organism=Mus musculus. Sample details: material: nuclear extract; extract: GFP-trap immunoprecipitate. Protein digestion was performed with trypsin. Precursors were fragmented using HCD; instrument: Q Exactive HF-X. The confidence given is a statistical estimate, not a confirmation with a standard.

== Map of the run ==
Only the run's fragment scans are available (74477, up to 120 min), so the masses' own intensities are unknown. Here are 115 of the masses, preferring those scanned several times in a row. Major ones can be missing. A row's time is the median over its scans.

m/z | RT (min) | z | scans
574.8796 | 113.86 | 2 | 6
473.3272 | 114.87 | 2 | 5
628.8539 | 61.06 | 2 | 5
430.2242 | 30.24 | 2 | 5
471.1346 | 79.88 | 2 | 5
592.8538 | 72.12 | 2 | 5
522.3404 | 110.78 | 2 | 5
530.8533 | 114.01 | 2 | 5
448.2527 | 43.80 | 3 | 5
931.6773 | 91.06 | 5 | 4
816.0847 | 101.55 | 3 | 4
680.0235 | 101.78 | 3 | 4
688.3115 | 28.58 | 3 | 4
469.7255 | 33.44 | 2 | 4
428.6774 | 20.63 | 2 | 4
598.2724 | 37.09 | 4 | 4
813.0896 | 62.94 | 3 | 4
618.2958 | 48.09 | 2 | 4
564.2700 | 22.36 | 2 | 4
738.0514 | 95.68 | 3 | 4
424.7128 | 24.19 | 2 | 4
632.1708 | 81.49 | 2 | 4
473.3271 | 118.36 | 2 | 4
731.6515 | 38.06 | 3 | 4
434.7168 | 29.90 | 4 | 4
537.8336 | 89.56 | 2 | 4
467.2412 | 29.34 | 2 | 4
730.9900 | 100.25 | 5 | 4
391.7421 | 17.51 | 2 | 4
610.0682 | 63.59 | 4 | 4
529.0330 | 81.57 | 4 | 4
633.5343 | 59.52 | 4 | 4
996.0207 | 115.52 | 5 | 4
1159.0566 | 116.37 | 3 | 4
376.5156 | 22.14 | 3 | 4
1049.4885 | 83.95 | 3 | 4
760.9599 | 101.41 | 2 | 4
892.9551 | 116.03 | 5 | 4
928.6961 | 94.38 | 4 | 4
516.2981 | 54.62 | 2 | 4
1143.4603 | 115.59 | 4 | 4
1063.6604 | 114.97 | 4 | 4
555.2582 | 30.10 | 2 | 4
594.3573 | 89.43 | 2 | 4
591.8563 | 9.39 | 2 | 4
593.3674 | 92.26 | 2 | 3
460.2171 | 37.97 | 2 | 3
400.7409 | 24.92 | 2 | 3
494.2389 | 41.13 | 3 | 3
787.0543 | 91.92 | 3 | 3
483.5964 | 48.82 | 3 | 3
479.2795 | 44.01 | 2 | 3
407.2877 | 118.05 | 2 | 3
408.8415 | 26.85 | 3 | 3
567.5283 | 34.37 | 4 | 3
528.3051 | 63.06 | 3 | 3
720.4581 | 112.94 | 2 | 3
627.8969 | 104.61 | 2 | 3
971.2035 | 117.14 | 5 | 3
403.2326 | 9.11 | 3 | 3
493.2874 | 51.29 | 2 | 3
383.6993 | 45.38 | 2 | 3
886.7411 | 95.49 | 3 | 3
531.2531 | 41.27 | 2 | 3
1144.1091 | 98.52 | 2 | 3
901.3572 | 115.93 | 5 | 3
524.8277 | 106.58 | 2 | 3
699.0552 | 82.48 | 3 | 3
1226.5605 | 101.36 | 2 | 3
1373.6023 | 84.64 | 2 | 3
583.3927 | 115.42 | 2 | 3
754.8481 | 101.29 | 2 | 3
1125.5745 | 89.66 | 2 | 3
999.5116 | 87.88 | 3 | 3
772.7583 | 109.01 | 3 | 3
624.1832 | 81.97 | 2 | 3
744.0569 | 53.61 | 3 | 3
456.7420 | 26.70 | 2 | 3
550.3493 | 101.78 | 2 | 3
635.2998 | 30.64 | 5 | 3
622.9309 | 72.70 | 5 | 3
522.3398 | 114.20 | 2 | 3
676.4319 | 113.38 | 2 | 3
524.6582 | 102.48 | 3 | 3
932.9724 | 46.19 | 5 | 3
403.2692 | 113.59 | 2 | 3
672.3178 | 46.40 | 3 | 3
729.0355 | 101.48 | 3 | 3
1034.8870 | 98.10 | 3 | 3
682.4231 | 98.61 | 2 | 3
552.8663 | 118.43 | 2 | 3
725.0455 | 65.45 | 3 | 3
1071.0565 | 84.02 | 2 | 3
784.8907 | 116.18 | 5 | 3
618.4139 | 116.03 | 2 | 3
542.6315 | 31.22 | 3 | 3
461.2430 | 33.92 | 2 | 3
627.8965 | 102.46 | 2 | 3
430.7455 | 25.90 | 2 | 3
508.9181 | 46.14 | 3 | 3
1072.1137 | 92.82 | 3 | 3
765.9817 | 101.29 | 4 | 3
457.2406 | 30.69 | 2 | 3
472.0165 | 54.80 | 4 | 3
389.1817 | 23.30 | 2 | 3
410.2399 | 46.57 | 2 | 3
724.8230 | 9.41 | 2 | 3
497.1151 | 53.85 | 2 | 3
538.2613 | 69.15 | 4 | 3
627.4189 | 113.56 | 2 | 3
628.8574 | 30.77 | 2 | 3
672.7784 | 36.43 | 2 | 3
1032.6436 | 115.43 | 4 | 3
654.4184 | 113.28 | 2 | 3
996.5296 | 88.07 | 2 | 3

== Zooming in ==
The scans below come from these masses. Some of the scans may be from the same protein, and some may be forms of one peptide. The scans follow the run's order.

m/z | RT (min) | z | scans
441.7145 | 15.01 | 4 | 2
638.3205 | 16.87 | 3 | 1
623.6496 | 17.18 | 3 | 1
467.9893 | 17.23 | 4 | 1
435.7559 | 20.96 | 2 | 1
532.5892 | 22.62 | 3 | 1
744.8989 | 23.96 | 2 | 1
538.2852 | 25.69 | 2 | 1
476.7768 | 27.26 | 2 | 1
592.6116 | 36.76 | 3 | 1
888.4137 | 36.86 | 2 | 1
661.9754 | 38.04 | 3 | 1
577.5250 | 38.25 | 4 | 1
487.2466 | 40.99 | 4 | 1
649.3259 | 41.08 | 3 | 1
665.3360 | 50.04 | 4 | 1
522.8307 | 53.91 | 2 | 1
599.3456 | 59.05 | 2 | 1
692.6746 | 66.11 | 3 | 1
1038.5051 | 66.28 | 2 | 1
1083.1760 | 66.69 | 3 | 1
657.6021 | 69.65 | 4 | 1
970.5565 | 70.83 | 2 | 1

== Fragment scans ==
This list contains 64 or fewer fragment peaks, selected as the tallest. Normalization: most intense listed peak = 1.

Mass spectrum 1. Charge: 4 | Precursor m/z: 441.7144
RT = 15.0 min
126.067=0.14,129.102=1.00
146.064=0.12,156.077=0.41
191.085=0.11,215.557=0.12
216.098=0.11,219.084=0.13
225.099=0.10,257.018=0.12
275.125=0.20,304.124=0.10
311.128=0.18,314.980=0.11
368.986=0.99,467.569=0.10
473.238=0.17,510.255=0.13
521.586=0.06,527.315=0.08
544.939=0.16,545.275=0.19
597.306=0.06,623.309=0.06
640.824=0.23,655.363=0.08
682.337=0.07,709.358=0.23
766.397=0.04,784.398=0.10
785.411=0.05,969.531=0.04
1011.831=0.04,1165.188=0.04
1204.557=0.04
Assignments:
ion	m/z
y4	527.315
y5	655.363
y6	784.398
y8	969.531
y10++	597.306
y11++	640.824
y12++	709.358
y12+++	473.238
y14+++	544.939
y1-H2O	129.102
y6-H2O	766.397
y9-NH3++	545.275
a2	191.085
Interpretation: MSQHSSHGKEQSHRK
P(correct): 0.99

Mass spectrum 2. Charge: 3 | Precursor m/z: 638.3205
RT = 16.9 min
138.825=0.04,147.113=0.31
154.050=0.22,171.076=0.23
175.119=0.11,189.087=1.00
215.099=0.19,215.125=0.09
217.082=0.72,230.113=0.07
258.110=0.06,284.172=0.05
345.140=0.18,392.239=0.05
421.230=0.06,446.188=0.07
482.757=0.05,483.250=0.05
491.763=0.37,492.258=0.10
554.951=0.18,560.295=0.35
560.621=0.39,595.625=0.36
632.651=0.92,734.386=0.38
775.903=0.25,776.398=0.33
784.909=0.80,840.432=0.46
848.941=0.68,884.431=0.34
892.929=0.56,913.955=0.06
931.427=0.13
Assignments:
ion	m/z
y1	147.113
y2	284.172
y7++	491.763
y11++	734.386
y12++	784.909
y13++	848.941
b2	217.082
b3	345.140
b4	446.188
b8	931.427
y7-H2O++	482.757
y7-NH3++	483.250
y12-H2O++	775.903
y12-NH3++	776.398
y13-NH3++	840.432
a2	189.087
precursor-NH3+++	632.651
QT internal	230.113
EQ internal	258.110
Interpretation: SEQTKEIDREREQHK
P(correct): 0.90

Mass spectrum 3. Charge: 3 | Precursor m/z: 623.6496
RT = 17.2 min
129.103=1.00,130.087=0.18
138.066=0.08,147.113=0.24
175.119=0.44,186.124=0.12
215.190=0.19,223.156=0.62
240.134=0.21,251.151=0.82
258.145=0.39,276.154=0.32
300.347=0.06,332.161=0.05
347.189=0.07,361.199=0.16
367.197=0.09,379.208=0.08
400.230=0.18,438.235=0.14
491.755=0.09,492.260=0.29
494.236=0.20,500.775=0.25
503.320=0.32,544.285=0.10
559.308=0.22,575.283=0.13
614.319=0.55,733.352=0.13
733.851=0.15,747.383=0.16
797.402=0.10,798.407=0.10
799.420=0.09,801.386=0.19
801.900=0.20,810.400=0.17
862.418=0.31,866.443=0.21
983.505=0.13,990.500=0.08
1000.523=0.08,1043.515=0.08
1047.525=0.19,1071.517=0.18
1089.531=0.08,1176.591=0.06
Assignments:
ion	m/z
y1	147.113
y2	276.154
y4	503.320
y6	747.383
y7	862.418
y8	990.500
y9	1047.525
y10	1176.591
y15++	866.443
b2	251.151
b3	379.208
b4	494.236
b6++	347.189
b13++	733.352
b14++	797.402
y1-H2O	129.103
y1-NH3	130.087
y2-H2O	258.145
y14-NH3++	801.386
b3-H2O	361.199
a2	223.156
GK internal	186.124
b13++ iso1	733.851
Interpretation: HLQDKAEGKDEDVKEK
P(correct): 0.99

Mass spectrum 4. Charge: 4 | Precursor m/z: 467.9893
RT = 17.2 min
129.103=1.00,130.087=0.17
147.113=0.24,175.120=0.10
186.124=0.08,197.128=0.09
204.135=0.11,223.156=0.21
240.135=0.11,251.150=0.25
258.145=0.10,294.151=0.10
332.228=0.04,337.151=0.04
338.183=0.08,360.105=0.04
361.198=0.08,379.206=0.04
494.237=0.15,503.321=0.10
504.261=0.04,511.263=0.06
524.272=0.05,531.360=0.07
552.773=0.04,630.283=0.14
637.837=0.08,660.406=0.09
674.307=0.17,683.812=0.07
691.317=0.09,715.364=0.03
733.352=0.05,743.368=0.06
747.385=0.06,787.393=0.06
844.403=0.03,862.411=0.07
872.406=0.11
Same neutral mass as scan 3, in a different charge state and at about the same time. Recurring here: that scan's b2, b3, b4, b13++, y1, y4, y6 and y7.
Assignments:
ion	m/z
y1	147.113
y4	503.321
y6	747.385
y7	862.411
y9++	524.272
b2	251.150
b3	379.206
b4	494.237
b9++	504.261
b12++	683.812
b13++	733.352
y1-H2O	129.103
y1-NH3	130.087
y2-H2O	258.145
y7-H2O	844.403
b3-H2O	361.198
b6-H2O++	338.183
b10-H2O++	552.773
a2	223.156
GK internal	186.124
DED internal	360.105
Interpretation: HLQDKAEGKDEDVKEK
P(correct): 0.99
Probably mixed in: NERETLEKAKGK (3+, m/z 468.26): y2 204.135, y3 332.228, y5 531.360, b5 630.283, y6 660.406, b6 743.368, b7 872.406

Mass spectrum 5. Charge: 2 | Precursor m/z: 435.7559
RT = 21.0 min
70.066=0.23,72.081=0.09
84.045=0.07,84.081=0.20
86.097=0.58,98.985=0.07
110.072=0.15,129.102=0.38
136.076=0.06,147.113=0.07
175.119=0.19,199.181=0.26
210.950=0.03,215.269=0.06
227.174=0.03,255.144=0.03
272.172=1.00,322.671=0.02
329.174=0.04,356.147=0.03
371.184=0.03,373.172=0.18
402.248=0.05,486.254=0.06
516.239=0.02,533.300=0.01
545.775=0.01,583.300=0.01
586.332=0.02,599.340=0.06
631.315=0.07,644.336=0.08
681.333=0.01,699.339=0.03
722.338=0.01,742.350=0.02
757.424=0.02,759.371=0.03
Assignments:
ion	m/z
y1	175.119
y2	272.172
y4	516.239
y5	644.336
y5++	322.671
y6	757.424
b2	227.174
b5	599.340
y2-NH3	255.144
a2	199.181
KED internal	373.172
IKED internal	486.254
immonium P	70.066
immonium E-H2O	84.045
immonium K-NH3	84.081
immonium L/I	86.097
Interpretation: IIKEDPR
P(correct): 0.70

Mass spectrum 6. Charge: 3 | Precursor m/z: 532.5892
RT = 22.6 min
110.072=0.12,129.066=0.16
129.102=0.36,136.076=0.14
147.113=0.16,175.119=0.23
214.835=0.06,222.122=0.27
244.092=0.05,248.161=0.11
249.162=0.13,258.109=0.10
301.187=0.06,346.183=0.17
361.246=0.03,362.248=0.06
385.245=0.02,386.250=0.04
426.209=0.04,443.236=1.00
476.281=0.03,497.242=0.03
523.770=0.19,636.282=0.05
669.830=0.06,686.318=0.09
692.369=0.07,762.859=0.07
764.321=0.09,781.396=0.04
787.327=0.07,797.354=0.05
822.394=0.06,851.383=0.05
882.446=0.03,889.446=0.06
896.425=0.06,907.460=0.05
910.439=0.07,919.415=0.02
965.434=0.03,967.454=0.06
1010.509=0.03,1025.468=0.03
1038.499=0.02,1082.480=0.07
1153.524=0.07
Assignments:
ion	m/z
y1	175.119
y4	346.183
y5	443.236
y5++	222.122
y8	686.318
y14++	669.830
y16++	762.859
b2	129.066
b3	258.109
b8	781.396
b9	910.439
b10	967.454
b11	1038.499
b12	1153.524
y5-NH3	426.209
y9-H2O	797.354
a9	882.446
GEG internal	244.092
Interpretation: AGEVRPNGEGADPGGGR
P(correct): 0.99

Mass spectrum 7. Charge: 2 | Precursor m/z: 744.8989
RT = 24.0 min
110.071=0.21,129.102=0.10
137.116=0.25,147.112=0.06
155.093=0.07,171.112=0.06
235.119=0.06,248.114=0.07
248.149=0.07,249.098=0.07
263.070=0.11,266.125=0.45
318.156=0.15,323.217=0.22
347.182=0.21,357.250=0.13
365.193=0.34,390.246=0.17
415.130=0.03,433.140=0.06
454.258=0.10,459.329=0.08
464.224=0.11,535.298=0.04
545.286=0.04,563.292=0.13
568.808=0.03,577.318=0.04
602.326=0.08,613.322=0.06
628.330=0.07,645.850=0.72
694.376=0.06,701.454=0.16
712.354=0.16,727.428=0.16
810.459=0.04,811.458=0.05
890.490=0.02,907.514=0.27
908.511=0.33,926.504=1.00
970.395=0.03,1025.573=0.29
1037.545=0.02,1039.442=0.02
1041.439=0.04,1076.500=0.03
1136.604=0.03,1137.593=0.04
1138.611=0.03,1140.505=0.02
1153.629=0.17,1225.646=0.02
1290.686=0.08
Assignments:
ion	m/z
y3	390.246
y5	602.326
y8	926.504
y9	1025.573
y10	1153.629
y10++	577.318
y11	1290.686
y11++	645.850
y12++	694.376
b4	464.224
b5	563.292
y10-NH3	1136.604
y10-NH3++	568.808
b3-H2O	318.156
b5-H2O	545.286
a2	171.112
a5	535.298
PH internal	235.119
HQ internal	266.125
HQV internal	365.193
immonium H	110.071
Interpretation: TPHQVPVQPDKSR
P(correct): 0.99

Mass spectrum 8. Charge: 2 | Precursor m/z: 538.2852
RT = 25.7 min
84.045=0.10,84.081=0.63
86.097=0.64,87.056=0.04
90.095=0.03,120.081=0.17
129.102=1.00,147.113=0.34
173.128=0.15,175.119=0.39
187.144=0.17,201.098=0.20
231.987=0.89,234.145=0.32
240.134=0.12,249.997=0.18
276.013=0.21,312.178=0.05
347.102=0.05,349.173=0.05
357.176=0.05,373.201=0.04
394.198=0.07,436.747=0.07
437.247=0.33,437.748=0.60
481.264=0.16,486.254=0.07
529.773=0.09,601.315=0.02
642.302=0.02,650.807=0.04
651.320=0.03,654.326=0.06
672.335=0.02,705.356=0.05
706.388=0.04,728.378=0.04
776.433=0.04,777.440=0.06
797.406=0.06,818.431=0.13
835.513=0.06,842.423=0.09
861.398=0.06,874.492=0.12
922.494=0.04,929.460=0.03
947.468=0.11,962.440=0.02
Assignments:
ion	m/z
y1	147.113
y2	234.145
y3	349.173
y7	818.431
y8	947.468
b4	486.254
b7	842.423
b8	929.460
y1-H2O	129.102
b2-H2O	240.134
precursor-NH3++	529.773
LDQ internal	357.176
immonium E-H2O	84.045
immonium K-NH3	84.081
immonium L/I	86.097
Interpretation: KELDQLDSK
P(correct): 0.99

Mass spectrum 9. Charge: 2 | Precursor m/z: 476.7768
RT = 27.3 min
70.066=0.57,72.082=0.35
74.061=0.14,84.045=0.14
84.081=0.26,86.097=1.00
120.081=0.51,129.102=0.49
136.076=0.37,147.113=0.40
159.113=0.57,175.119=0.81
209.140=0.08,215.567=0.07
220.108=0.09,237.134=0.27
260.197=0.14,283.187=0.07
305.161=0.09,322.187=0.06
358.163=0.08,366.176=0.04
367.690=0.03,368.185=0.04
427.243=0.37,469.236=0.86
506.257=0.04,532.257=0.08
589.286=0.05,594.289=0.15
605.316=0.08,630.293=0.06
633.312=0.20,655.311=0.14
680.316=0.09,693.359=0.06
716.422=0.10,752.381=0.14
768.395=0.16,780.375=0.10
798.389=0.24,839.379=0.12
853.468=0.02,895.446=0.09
Assignments:
ion	m/z
y1	147.113
y2	260.197
y6	716.422
y7++	427.243
b2	237.134
b3	366.176
b5	594.289
b6	693.359
y1-H2O	129.102
a2	209.140
EEV internal	358.163
immonium V	72.082
immonium E-H2O	84.045
immonium K-NH3	84.081
immonium L/I	86.097
Interpretation: VHEEVVLK
P(correct): 0.99

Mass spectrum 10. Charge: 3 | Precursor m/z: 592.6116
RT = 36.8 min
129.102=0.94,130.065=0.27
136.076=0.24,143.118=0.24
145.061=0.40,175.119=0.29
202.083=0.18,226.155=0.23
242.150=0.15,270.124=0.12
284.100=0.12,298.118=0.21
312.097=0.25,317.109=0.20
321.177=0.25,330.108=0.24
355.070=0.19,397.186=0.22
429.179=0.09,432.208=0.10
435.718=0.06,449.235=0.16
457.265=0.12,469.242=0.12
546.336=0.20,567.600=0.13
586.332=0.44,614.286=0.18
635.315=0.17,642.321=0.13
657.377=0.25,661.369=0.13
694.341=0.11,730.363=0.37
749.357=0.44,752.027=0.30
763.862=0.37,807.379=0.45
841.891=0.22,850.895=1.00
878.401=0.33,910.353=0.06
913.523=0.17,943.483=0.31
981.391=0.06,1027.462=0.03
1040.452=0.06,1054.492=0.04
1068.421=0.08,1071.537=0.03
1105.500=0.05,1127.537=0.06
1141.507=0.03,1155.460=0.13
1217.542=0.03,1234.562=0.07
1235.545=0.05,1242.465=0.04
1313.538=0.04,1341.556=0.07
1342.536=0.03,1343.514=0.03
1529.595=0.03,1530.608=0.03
Assignments:
ion	m/z
y3	321.177
y4	449.235
y5	635.315
y6	749.357
y7	878.401
y10	1234.562
y12++	730.363
b2	145.061
b3	202.083
b4	317.109
b10	1027.462
b11	1141.507
y1-H2O	129.102
y4-NH3	432.208
y10-NH3	1217.542
y14-H2O++	807.379
PKEN internal	469.242
Interpretation: SGGDPKENIENWQSSK
P(correct): 0.99

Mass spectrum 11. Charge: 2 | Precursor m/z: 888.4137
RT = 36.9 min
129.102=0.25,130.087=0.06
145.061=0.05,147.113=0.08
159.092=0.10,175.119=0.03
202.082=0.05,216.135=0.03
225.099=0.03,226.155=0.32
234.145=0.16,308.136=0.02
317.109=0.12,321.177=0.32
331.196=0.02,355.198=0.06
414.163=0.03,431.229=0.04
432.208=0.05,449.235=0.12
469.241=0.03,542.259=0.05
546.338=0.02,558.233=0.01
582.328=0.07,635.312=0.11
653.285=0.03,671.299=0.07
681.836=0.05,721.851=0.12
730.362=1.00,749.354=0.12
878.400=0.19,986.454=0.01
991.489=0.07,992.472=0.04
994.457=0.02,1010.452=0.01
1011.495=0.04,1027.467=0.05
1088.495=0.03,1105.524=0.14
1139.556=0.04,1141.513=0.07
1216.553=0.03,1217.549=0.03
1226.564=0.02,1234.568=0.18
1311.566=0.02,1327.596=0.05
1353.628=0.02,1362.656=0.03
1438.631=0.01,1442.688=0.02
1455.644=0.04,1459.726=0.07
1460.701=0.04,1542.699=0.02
The same neutral mass as scan 10, in a different charge state and at about the same time. The peaks in common include that scan's b11, y3, y4, y5, y6, y7, y10 and y12++.
Assignments:
ion	m/z
y1	147.113
y2	234.145
y3	321.177
y4	449.235
y5	635.312
y6	749.354
y7	878.400
y8	991.489
y9	1105.524
y10	1234.568
y11	1362.656
y11++	681.836
y12	1459.726
y12++	730.362
b2	145.061
b3	202.082
b4	317.109
b5	414.163
b6	542.259
b7	671.299
b10	1027.467
b11	1141.513
b12	1327.596
b13	1455.644
y1-H2O	129.102
y1-NH3	130.087
y2-H2O	216.135
y4-H2O	431.229
y4-NH3	432.208
y9-NH3	1088.495
y10-H2O	1216.553
y10-NH3	1217.549
y12-NH3	1442.688
y12-NH3++	721.851
b7-H2O	653.285
b10-NH3	1010.452
b13-NH3	1438.631
PK internal	226.155
PKE internal	355.198
PKEN internal	469.241
ENWQ internal	558.233
PKENI internal	582.328
immonium W	159.092
Interpretation: SGGDPKENIENWQSSK
P(correct): 0.99

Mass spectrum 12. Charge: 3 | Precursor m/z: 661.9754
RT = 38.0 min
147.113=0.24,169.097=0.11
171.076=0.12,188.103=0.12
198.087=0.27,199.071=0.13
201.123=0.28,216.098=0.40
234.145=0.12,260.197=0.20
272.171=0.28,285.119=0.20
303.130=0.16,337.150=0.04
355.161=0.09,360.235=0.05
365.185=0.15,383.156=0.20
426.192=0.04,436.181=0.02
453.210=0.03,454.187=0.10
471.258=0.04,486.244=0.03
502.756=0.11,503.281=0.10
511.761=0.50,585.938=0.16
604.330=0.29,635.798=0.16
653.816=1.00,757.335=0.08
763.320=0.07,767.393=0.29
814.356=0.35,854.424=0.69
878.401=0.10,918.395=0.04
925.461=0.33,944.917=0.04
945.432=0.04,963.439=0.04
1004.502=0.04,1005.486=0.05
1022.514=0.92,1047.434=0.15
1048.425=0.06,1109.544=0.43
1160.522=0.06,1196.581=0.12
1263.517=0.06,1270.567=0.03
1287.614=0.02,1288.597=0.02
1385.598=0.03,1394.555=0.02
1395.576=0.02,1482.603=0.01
Assignments:
ion	m/z
y1	147.113
y2	234.145
y3	365.185
y11	1270.567
y11++	635.798
y12	1385.598
y13++	757.335
y14++	814.356
y15++	878.401
y15+++	585.938
b4	471.258
a2	201.123
Interpretation: DLKNQDSESMRLSDMSK
P(correct): 0.99
Probably mixed in: QSSPASYTNELK (2+, m/z 662.82): b2 216.098, y2 260.197, b3 303.130, y4 503.281, y5 604.330, y6 767.393, y7 854.424, y8 925.461, y9 1022.514, y10 1109.544, y11 1196.581

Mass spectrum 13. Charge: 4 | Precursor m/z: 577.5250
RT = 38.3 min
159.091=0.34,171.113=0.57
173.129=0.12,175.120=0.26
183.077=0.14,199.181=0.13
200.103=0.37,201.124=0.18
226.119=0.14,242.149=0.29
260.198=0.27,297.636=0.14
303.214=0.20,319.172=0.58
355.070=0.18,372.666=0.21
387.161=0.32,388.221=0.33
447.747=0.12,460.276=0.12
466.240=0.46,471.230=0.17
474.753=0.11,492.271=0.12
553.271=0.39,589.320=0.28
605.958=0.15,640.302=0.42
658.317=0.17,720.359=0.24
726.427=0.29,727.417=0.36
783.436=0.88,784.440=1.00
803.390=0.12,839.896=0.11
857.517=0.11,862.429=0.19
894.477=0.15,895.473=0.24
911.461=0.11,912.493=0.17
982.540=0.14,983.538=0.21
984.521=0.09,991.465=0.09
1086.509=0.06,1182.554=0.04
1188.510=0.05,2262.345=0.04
Assignments:
ion	m/z
y2	260.198
y4	460.276
y5	589.320
y6	720.359
y8	862.429
y9	991.465
y15++	839.896
b3	387.161
b6++	372.666
b10	1188.510
Interpretation: RDDNKDIDSEKEAAMEAEIK
P(correct): 0.99

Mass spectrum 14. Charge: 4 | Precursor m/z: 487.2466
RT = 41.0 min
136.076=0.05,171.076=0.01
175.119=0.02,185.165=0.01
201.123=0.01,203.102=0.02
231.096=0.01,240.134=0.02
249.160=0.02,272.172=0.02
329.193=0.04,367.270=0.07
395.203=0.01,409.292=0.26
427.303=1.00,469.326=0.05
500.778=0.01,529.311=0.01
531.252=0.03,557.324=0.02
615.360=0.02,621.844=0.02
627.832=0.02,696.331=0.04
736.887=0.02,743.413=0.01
Assignments:
ion	m/z
y1	175.119
y3	329.193
y6	615.360
y7	743.413
y9++	500.778
y10++	557.324
y11++	621.844
y13++	736.887
Interpretation: QDMVTEELEKQGTKPGR
P(correct): 0.90

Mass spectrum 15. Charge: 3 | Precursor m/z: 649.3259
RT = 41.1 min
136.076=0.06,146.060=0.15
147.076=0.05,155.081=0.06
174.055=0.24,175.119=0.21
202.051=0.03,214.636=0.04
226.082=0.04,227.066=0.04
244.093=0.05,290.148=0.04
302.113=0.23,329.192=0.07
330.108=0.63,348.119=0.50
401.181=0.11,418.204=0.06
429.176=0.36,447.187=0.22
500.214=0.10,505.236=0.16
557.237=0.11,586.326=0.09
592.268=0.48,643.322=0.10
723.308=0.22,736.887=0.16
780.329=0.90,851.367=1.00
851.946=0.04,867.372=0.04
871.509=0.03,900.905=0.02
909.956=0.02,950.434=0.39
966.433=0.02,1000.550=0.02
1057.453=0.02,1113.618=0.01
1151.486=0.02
The same neutral mass as scan 14, at another charge and at about the same time. Shared peaks include scan 14's y1, y3 and y13++.
Assignments:
ion	m/z
y1	175.119
y3	329.192
y8	871.509
y9	1000.550
y13++	736.887
y15++	851.946
b2	244.093
b2-H2O	226.082
b2-NH3	227.066
b5-H2O	557.237
b9-H2O	1057.453
precursor-H2O+++	643.322
Interpretation: QDMVTEELEKQGTKPGR
P(correct): 0.90

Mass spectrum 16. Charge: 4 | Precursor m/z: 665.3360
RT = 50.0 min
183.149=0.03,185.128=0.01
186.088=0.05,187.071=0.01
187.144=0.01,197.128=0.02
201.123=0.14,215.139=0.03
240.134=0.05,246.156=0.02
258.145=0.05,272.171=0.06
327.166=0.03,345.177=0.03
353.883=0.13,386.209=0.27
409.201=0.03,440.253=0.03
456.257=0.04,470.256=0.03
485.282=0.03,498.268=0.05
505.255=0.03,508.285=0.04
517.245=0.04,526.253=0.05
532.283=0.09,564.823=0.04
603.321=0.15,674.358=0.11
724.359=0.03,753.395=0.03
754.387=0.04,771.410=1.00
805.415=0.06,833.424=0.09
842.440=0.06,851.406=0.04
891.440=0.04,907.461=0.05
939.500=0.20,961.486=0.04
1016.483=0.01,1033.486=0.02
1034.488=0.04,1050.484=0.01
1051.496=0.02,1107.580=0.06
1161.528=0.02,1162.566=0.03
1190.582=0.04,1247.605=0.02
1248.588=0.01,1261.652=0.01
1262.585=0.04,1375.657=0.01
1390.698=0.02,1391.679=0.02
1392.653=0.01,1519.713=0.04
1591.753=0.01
Assignments:
ion	m/z
y2	246.156
y5	532.283
y6	603.321
y7	674.358
y8	771.410
y8++	386.209
y9	842.440
y10	939.500
y10++	470.256
b2	201.123
b3	258.145
b4	345.177
b11	1107.580
b13	1261.652
b14	1390.698
b15++	724.359
y8-H2O	753.395
y8-NH3	754.387
b3-H2O	240.134
b4-H2O	327.166
b5-H2O	440.253
b18-H2O++	851.406
GQ internal	186.088
GE internal	187.071
LT-CO internal	187.144
LT-H2O internal	197.128
LT internal	215.139
Interpretation: SLGSLTSLHPNPGEGSGQPAPAAGTQAR
P(correct): 0.99

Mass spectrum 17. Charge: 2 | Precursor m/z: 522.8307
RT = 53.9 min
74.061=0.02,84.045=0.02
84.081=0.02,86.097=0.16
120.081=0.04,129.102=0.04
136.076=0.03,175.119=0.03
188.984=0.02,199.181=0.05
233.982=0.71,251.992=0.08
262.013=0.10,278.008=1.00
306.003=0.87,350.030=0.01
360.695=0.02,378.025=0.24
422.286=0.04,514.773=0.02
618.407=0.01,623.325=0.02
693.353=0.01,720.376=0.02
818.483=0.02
Assignments:
ion	m/z
y4	422.286
y6	618.407
y8	818.483
a2	199.181
immonium E-H2O	84.045
immonium L/I	86.097
Interpretation: LLAEPVPGIK(+8)
P(correct): 0.50

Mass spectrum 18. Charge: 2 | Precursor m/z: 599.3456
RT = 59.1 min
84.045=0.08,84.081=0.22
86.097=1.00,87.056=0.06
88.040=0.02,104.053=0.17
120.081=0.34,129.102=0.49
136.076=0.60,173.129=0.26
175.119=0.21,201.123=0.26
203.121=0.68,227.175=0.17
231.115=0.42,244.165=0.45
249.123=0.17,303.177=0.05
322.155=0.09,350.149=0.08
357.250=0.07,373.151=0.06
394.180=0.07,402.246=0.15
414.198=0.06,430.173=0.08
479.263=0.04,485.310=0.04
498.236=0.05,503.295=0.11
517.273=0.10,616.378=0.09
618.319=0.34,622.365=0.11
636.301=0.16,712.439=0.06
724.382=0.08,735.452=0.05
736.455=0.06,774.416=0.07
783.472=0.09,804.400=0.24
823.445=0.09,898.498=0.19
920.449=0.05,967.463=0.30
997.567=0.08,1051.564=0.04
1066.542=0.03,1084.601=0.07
Assignments:
ion	m/z
y2	244.165
y3	357.250
y4	485.310
y6	712.439
y7	783.472
y8	898.498
y9	997.567
y10	1084.601
b2	201.123
y1-H2O	129.102
a2	173.129
DANL internal	414.198
immonium Q-NH3	84.045
immonium K-NH3	84.081
immonium L/I	86.097
immonium N	87.056
immonium D	88.040
Interpretation: LSVDANLQIPK
P(correct): 0.99

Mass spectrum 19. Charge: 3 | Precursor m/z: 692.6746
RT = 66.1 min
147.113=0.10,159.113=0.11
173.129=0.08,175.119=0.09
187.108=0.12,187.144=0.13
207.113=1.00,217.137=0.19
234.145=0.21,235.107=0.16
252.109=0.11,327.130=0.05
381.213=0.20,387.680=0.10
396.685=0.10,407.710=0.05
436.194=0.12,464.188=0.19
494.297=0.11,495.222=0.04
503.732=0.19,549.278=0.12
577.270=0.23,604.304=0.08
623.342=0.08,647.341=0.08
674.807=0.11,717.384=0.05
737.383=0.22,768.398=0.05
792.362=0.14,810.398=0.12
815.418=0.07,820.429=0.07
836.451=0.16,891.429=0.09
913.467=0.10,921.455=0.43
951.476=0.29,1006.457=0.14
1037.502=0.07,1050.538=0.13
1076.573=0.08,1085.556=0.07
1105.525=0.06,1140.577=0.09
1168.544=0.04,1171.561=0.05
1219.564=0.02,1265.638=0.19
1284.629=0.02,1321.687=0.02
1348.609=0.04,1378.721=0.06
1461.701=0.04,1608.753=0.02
Assignments:
ion	m/z
y1	147.113
y2	234.145
y3	381.213
y4	494.297
y5	623.342
y6	737.383
y7	836.451
y8	951.476
y9	1050.538
y11	1265.638
y12	1378.721
y14++	815.418
y16++	921.455
b2	235.107
a2	207.113
NH internal	252.109
PDN internal	327.130
PDNH internal	464.188
PDNHL internal	577.270
Interpretation: AYPDNHLSQVDVNELFSK
P(correct): 0.99

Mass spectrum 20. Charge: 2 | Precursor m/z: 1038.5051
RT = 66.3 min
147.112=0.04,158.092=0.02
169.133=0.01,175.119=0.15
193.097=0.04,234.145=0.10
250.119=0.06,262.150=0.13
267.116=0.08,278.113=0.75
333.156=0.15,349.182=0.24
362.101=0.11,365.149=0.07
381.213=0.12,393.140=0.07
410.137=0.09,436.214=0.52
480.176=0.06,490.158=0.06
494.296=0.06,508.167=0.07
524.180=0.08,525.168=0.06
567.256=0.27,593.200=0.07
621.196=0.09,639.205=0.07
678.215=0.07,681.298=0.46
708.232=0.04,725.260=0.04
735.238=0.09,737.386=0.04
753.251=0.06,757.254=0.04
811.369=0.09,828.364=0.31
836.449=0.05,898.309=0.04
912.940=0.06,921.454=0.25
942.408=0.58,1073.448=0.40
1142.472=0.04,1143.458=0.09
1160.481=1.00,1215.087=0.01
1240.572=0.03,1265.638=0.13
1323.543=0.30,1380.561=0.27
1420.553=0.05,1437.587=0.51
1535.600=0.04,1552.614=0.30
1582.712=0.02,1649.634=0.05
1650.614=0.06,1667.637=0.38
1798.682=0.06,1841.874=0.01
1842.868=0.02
The same neutral mass as scan 19, at another charge and at about the same time. Recurring here: that scan's y1, y2, y3, y4, y6, y7, y11 and y16++.
Assignments:
ion	m/z
y1	147.112
y2	234.145
y3	381.213
y4	494.296
y6	737.386
y7	836.449
y11	1265.638
y16++	921.454
b7	811.369
b11	1240.572
b14	1582.712
b16	1842.868
b16-H2O++	912.940
Interpretation: AYPDNHLSQVDVNELFSK
P(correct): 0.90
Probably mixed in: GGYMDDGGYSMNFNMSSSR (2+, m/z 1038.40): y1 175.119, y2 262.150, b3 278.113, y3 349.182, y4 436.214, b5 524.180, y5 567.256, b6 639.205, y6 681.298, b8 753.251, y7 828.364, y8 942.408, y9 1073.448, y10 1160.481, y11 1323.543, y12 1380.561, y13 1437.587, y14 1552.614, y15 1667.637, y16 1798.682

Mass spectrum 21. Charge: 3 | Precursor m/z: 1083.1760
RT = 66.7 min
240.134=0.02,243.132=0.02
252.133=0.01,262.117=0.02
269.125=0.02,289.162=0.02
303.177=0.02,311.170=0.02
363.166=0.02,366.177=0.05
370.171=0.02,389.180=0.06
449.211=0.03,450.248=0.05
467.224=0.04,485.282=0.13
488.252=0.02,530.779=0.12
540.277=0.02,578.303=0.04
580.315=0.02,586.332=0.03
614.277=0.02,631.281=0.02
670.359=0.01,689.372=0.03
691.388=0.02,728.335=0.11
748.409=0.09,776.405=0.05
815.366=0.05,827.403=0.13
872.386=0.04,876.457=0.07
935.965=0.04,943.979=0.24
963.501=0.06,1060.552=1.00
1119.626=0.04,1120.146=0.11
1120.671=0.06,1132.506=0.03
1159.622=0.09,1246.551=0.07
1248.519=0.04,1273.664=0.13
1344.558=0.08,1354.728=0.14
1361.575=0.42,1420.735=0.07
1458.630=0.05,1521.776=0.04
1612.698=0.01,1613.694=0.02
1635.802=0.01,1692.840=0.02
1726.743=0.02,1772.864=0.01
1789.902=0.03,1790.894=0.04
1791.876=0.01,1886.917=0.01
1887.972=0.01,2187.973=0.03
Assignments:
ion	m/z
y2	303.177
y3	450.248
y4	578.303
y5	691.388
y6	748.409
y8	963.501
y9	1060.552
y9++	530.779
y10	1159.622
y10++	580.315
y11	1273.664
y12	1420.735
y13	1521.776
y15	1692.840
y16	1789.902
y17++	943.979
b2	243.132
b6	728.335
b7	815.366
b8	872.386
b10	1132.506
b11	1246.551
b12	1361.575
b13	1458.630
b15	1612.698
b16	1726.743
b20	2187.973
y16-NH3	1772.864
b12-NH3	1344.558
PPG internal	252.133
FN internal	262.117
PGN internal	269.125
NVP internal	311.170
NTF internal	363.166
PPGN internal	366.177
PGNT internal	370.171
PPGNT internal	467.224
PGNTFN internal	631.281
b15 iso1	1613.694
y16 iso1	1790.894
Interpretation: IESFNHSGPYNDPPGNTFNVPSQGLQFQR
P(correct): 0.99

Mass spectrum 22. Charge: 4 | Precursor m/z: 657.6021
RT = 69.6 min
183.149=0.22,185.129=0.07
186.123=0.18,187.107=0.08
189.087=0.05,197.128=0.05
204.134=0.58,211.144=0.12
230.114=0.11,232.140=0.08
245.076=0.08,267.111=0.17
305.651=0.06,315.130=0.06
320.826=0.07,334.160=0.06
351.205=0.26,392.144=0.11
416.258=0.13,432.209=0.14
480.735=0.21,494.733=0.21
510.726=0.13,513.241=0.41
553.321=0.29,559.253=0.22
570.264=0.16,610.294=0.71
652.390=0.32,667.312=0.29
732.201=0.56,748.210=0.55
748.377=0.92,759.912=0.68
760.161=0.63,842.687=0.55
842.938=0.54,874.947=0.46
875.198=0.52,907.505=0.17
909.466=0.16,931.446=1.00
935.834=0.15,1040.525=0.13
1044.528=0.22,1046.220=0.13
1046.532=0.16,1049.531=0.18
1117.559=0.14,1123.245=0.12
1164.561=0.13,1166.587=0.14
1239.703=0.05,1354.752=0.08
Assignments:
ion	m/z
y3	416.258
y4	553.321
y5	652.390
y10	1239.703
y11	1354.752
b2	189.087
b9	931.446
b10	1044.528
Interpretation: TSERLASGEITQDEFLVVVHQIR
P(correct): 0.90

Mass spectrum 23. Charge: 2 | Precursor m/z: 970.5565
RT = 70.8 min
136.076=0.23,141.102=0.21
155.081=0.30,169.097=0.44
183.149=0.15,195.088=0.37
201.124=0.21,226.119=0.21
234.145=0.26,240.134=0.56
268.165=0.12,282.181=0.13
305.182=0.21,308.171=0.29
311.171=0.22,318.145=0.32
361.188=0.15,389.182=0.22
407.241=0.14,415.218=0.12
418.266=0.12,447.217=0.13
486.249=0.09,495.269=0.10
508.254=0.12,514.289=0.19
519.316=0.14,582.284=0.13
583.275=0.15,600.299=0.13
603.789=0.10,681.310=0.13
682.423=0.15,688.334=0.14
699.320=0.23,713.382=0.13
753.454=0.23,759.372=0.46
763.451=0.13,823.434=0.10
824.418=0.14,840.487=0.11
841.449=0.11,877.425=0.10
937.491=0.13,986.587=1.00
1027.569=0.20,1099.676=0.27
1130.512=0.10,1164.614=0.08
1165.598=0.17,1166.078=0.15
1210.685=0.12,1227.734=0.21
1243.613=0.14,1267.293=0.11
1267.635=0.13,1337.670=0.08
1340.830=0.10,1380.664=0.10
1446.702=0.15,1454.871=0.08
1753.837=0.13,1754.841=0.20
Relative to scan 18, the neutral mass is about 742.42 Da heavier. Recurring here: that scan's b2. Moved by the same mass: that scan's y2 to 986.587 (y9 here), y3 to 1099.676 (y10 here), y4 to 1227.734 (y11 here), y6 to 1454.871 (y13 here).
Assignments:
ion	m/z
y2	234.145
y3	305.182
y4	418.266
y5	519.316
y9	986.587
y10	1099.676
y11	1227.734
y12	1340.830
y13	1454.871
y14++	763.451
b2	201.124
b4	415.218
b6	600.299
b7	713.382
b8	841.449
b3-H2O	282.181
b6-H2O	582.284
b6-NH3	583.275
b8-H2O	823.434
b8-NH3	824.418
b9-NH3	937.491
Interpretation: LSVDANLQIPKELTLASK
P(correct): 0.99

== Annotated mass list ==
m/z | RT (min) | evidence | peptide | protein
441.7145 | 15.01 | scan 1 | MSQHSSHGKEQSHRK | Pcf11
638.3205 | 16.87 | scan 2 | SEQTKEIDREREQHK | Tcerg1
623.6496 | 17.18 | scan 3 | HLQDKAEGKDEDVKEK | Pcf11
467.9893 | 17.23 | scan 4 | HLQDKAEGKDEDVKEK | Pcf11
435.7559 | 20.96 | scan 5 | IIKEDPR (uncertain) | Tcerg1, if the peptide is right
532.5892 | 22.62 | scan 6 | AGEVRPNGEGADPGGGR | Znf219
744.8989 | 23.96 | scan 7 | TPHQVPVQPDKSR | Pcf11
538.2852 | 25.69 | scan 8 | KELDQLDSK | Pcf11
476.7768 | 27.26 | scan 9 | VHEEVVLK | Pcf11
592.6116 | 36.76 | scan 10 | SGGDPKENIENWQSSK | Pcf11
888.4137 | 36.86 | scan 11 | SGGDPKENIENWQSSK | Pcf11
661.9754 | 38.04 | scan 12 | DLKNQDSESMRLSDMSK | Pcf11
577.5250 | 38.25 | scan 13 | RDDNKDIDSEKEAAMEAEIK | Tcerg1
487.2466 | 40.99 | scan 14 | QDMVTEELEKQGTKPGR | Pcf11
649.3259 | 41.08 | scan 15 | QDMVTEELEKQGTKPGR | Pcf11
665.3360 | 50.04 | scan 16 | SLGSLTSLHPNPGEGSGQPAPAAGTQAR | Znf219
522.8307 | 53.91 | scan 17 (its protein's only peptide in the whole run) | LLAEPVPGIK(+8) (uncertain) | Ube2n, if the peptide is right (rests on one peptide)
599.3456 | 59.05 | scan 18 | LSVDANLQIPK | Pcf11
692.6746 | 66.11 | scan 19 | AYPDNHLSQVDVNELFSK | Pcf11
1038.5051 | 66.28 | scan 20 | AYPDNHLSQVDVNELFSK | Pcf11
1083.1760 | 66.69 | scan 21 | IESFNHSGPYNDPPGNTFNVPSQGLQFQR | Pcf11
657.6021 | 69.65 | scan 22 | TSERLASGEITQDEFLVVVHQIR | Pcf11
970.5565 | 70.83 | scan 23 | LSVDANLQIPKELTLASK | Pcf11

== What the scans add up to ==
- Scans 1, 3, 4, 7, 8, 9, 10, 11, 12, 14, 15, 18, 19, 20, 21, 22 and 23: 13 peptides of Pre-mRNA cleavage complex 2 protein Pcf11 (Pcf11, G3X9Z4). These scans cover residues 268-280, 302-316, 356-364, 384-400, 408-423, 458-474, 578-593, 644-661, 668-690, 1123-1151, 1256-1273 and 1410-1417 of its 1553 residues.
- Scans 2 and 13: 2 peptides of Transcription elongation regulator 1 (Tcerg1, Q8CGF7). These scans cover residues 632-651 and 883-897 of its 1100 residues. Scan 5 may belong here too.
- Scans 6 and 16: 2 peptides of Zinc finger protein 219 (Znf219, Q6IQX8). These scans cover residues 389-405 and 448-475 of its 726 residues.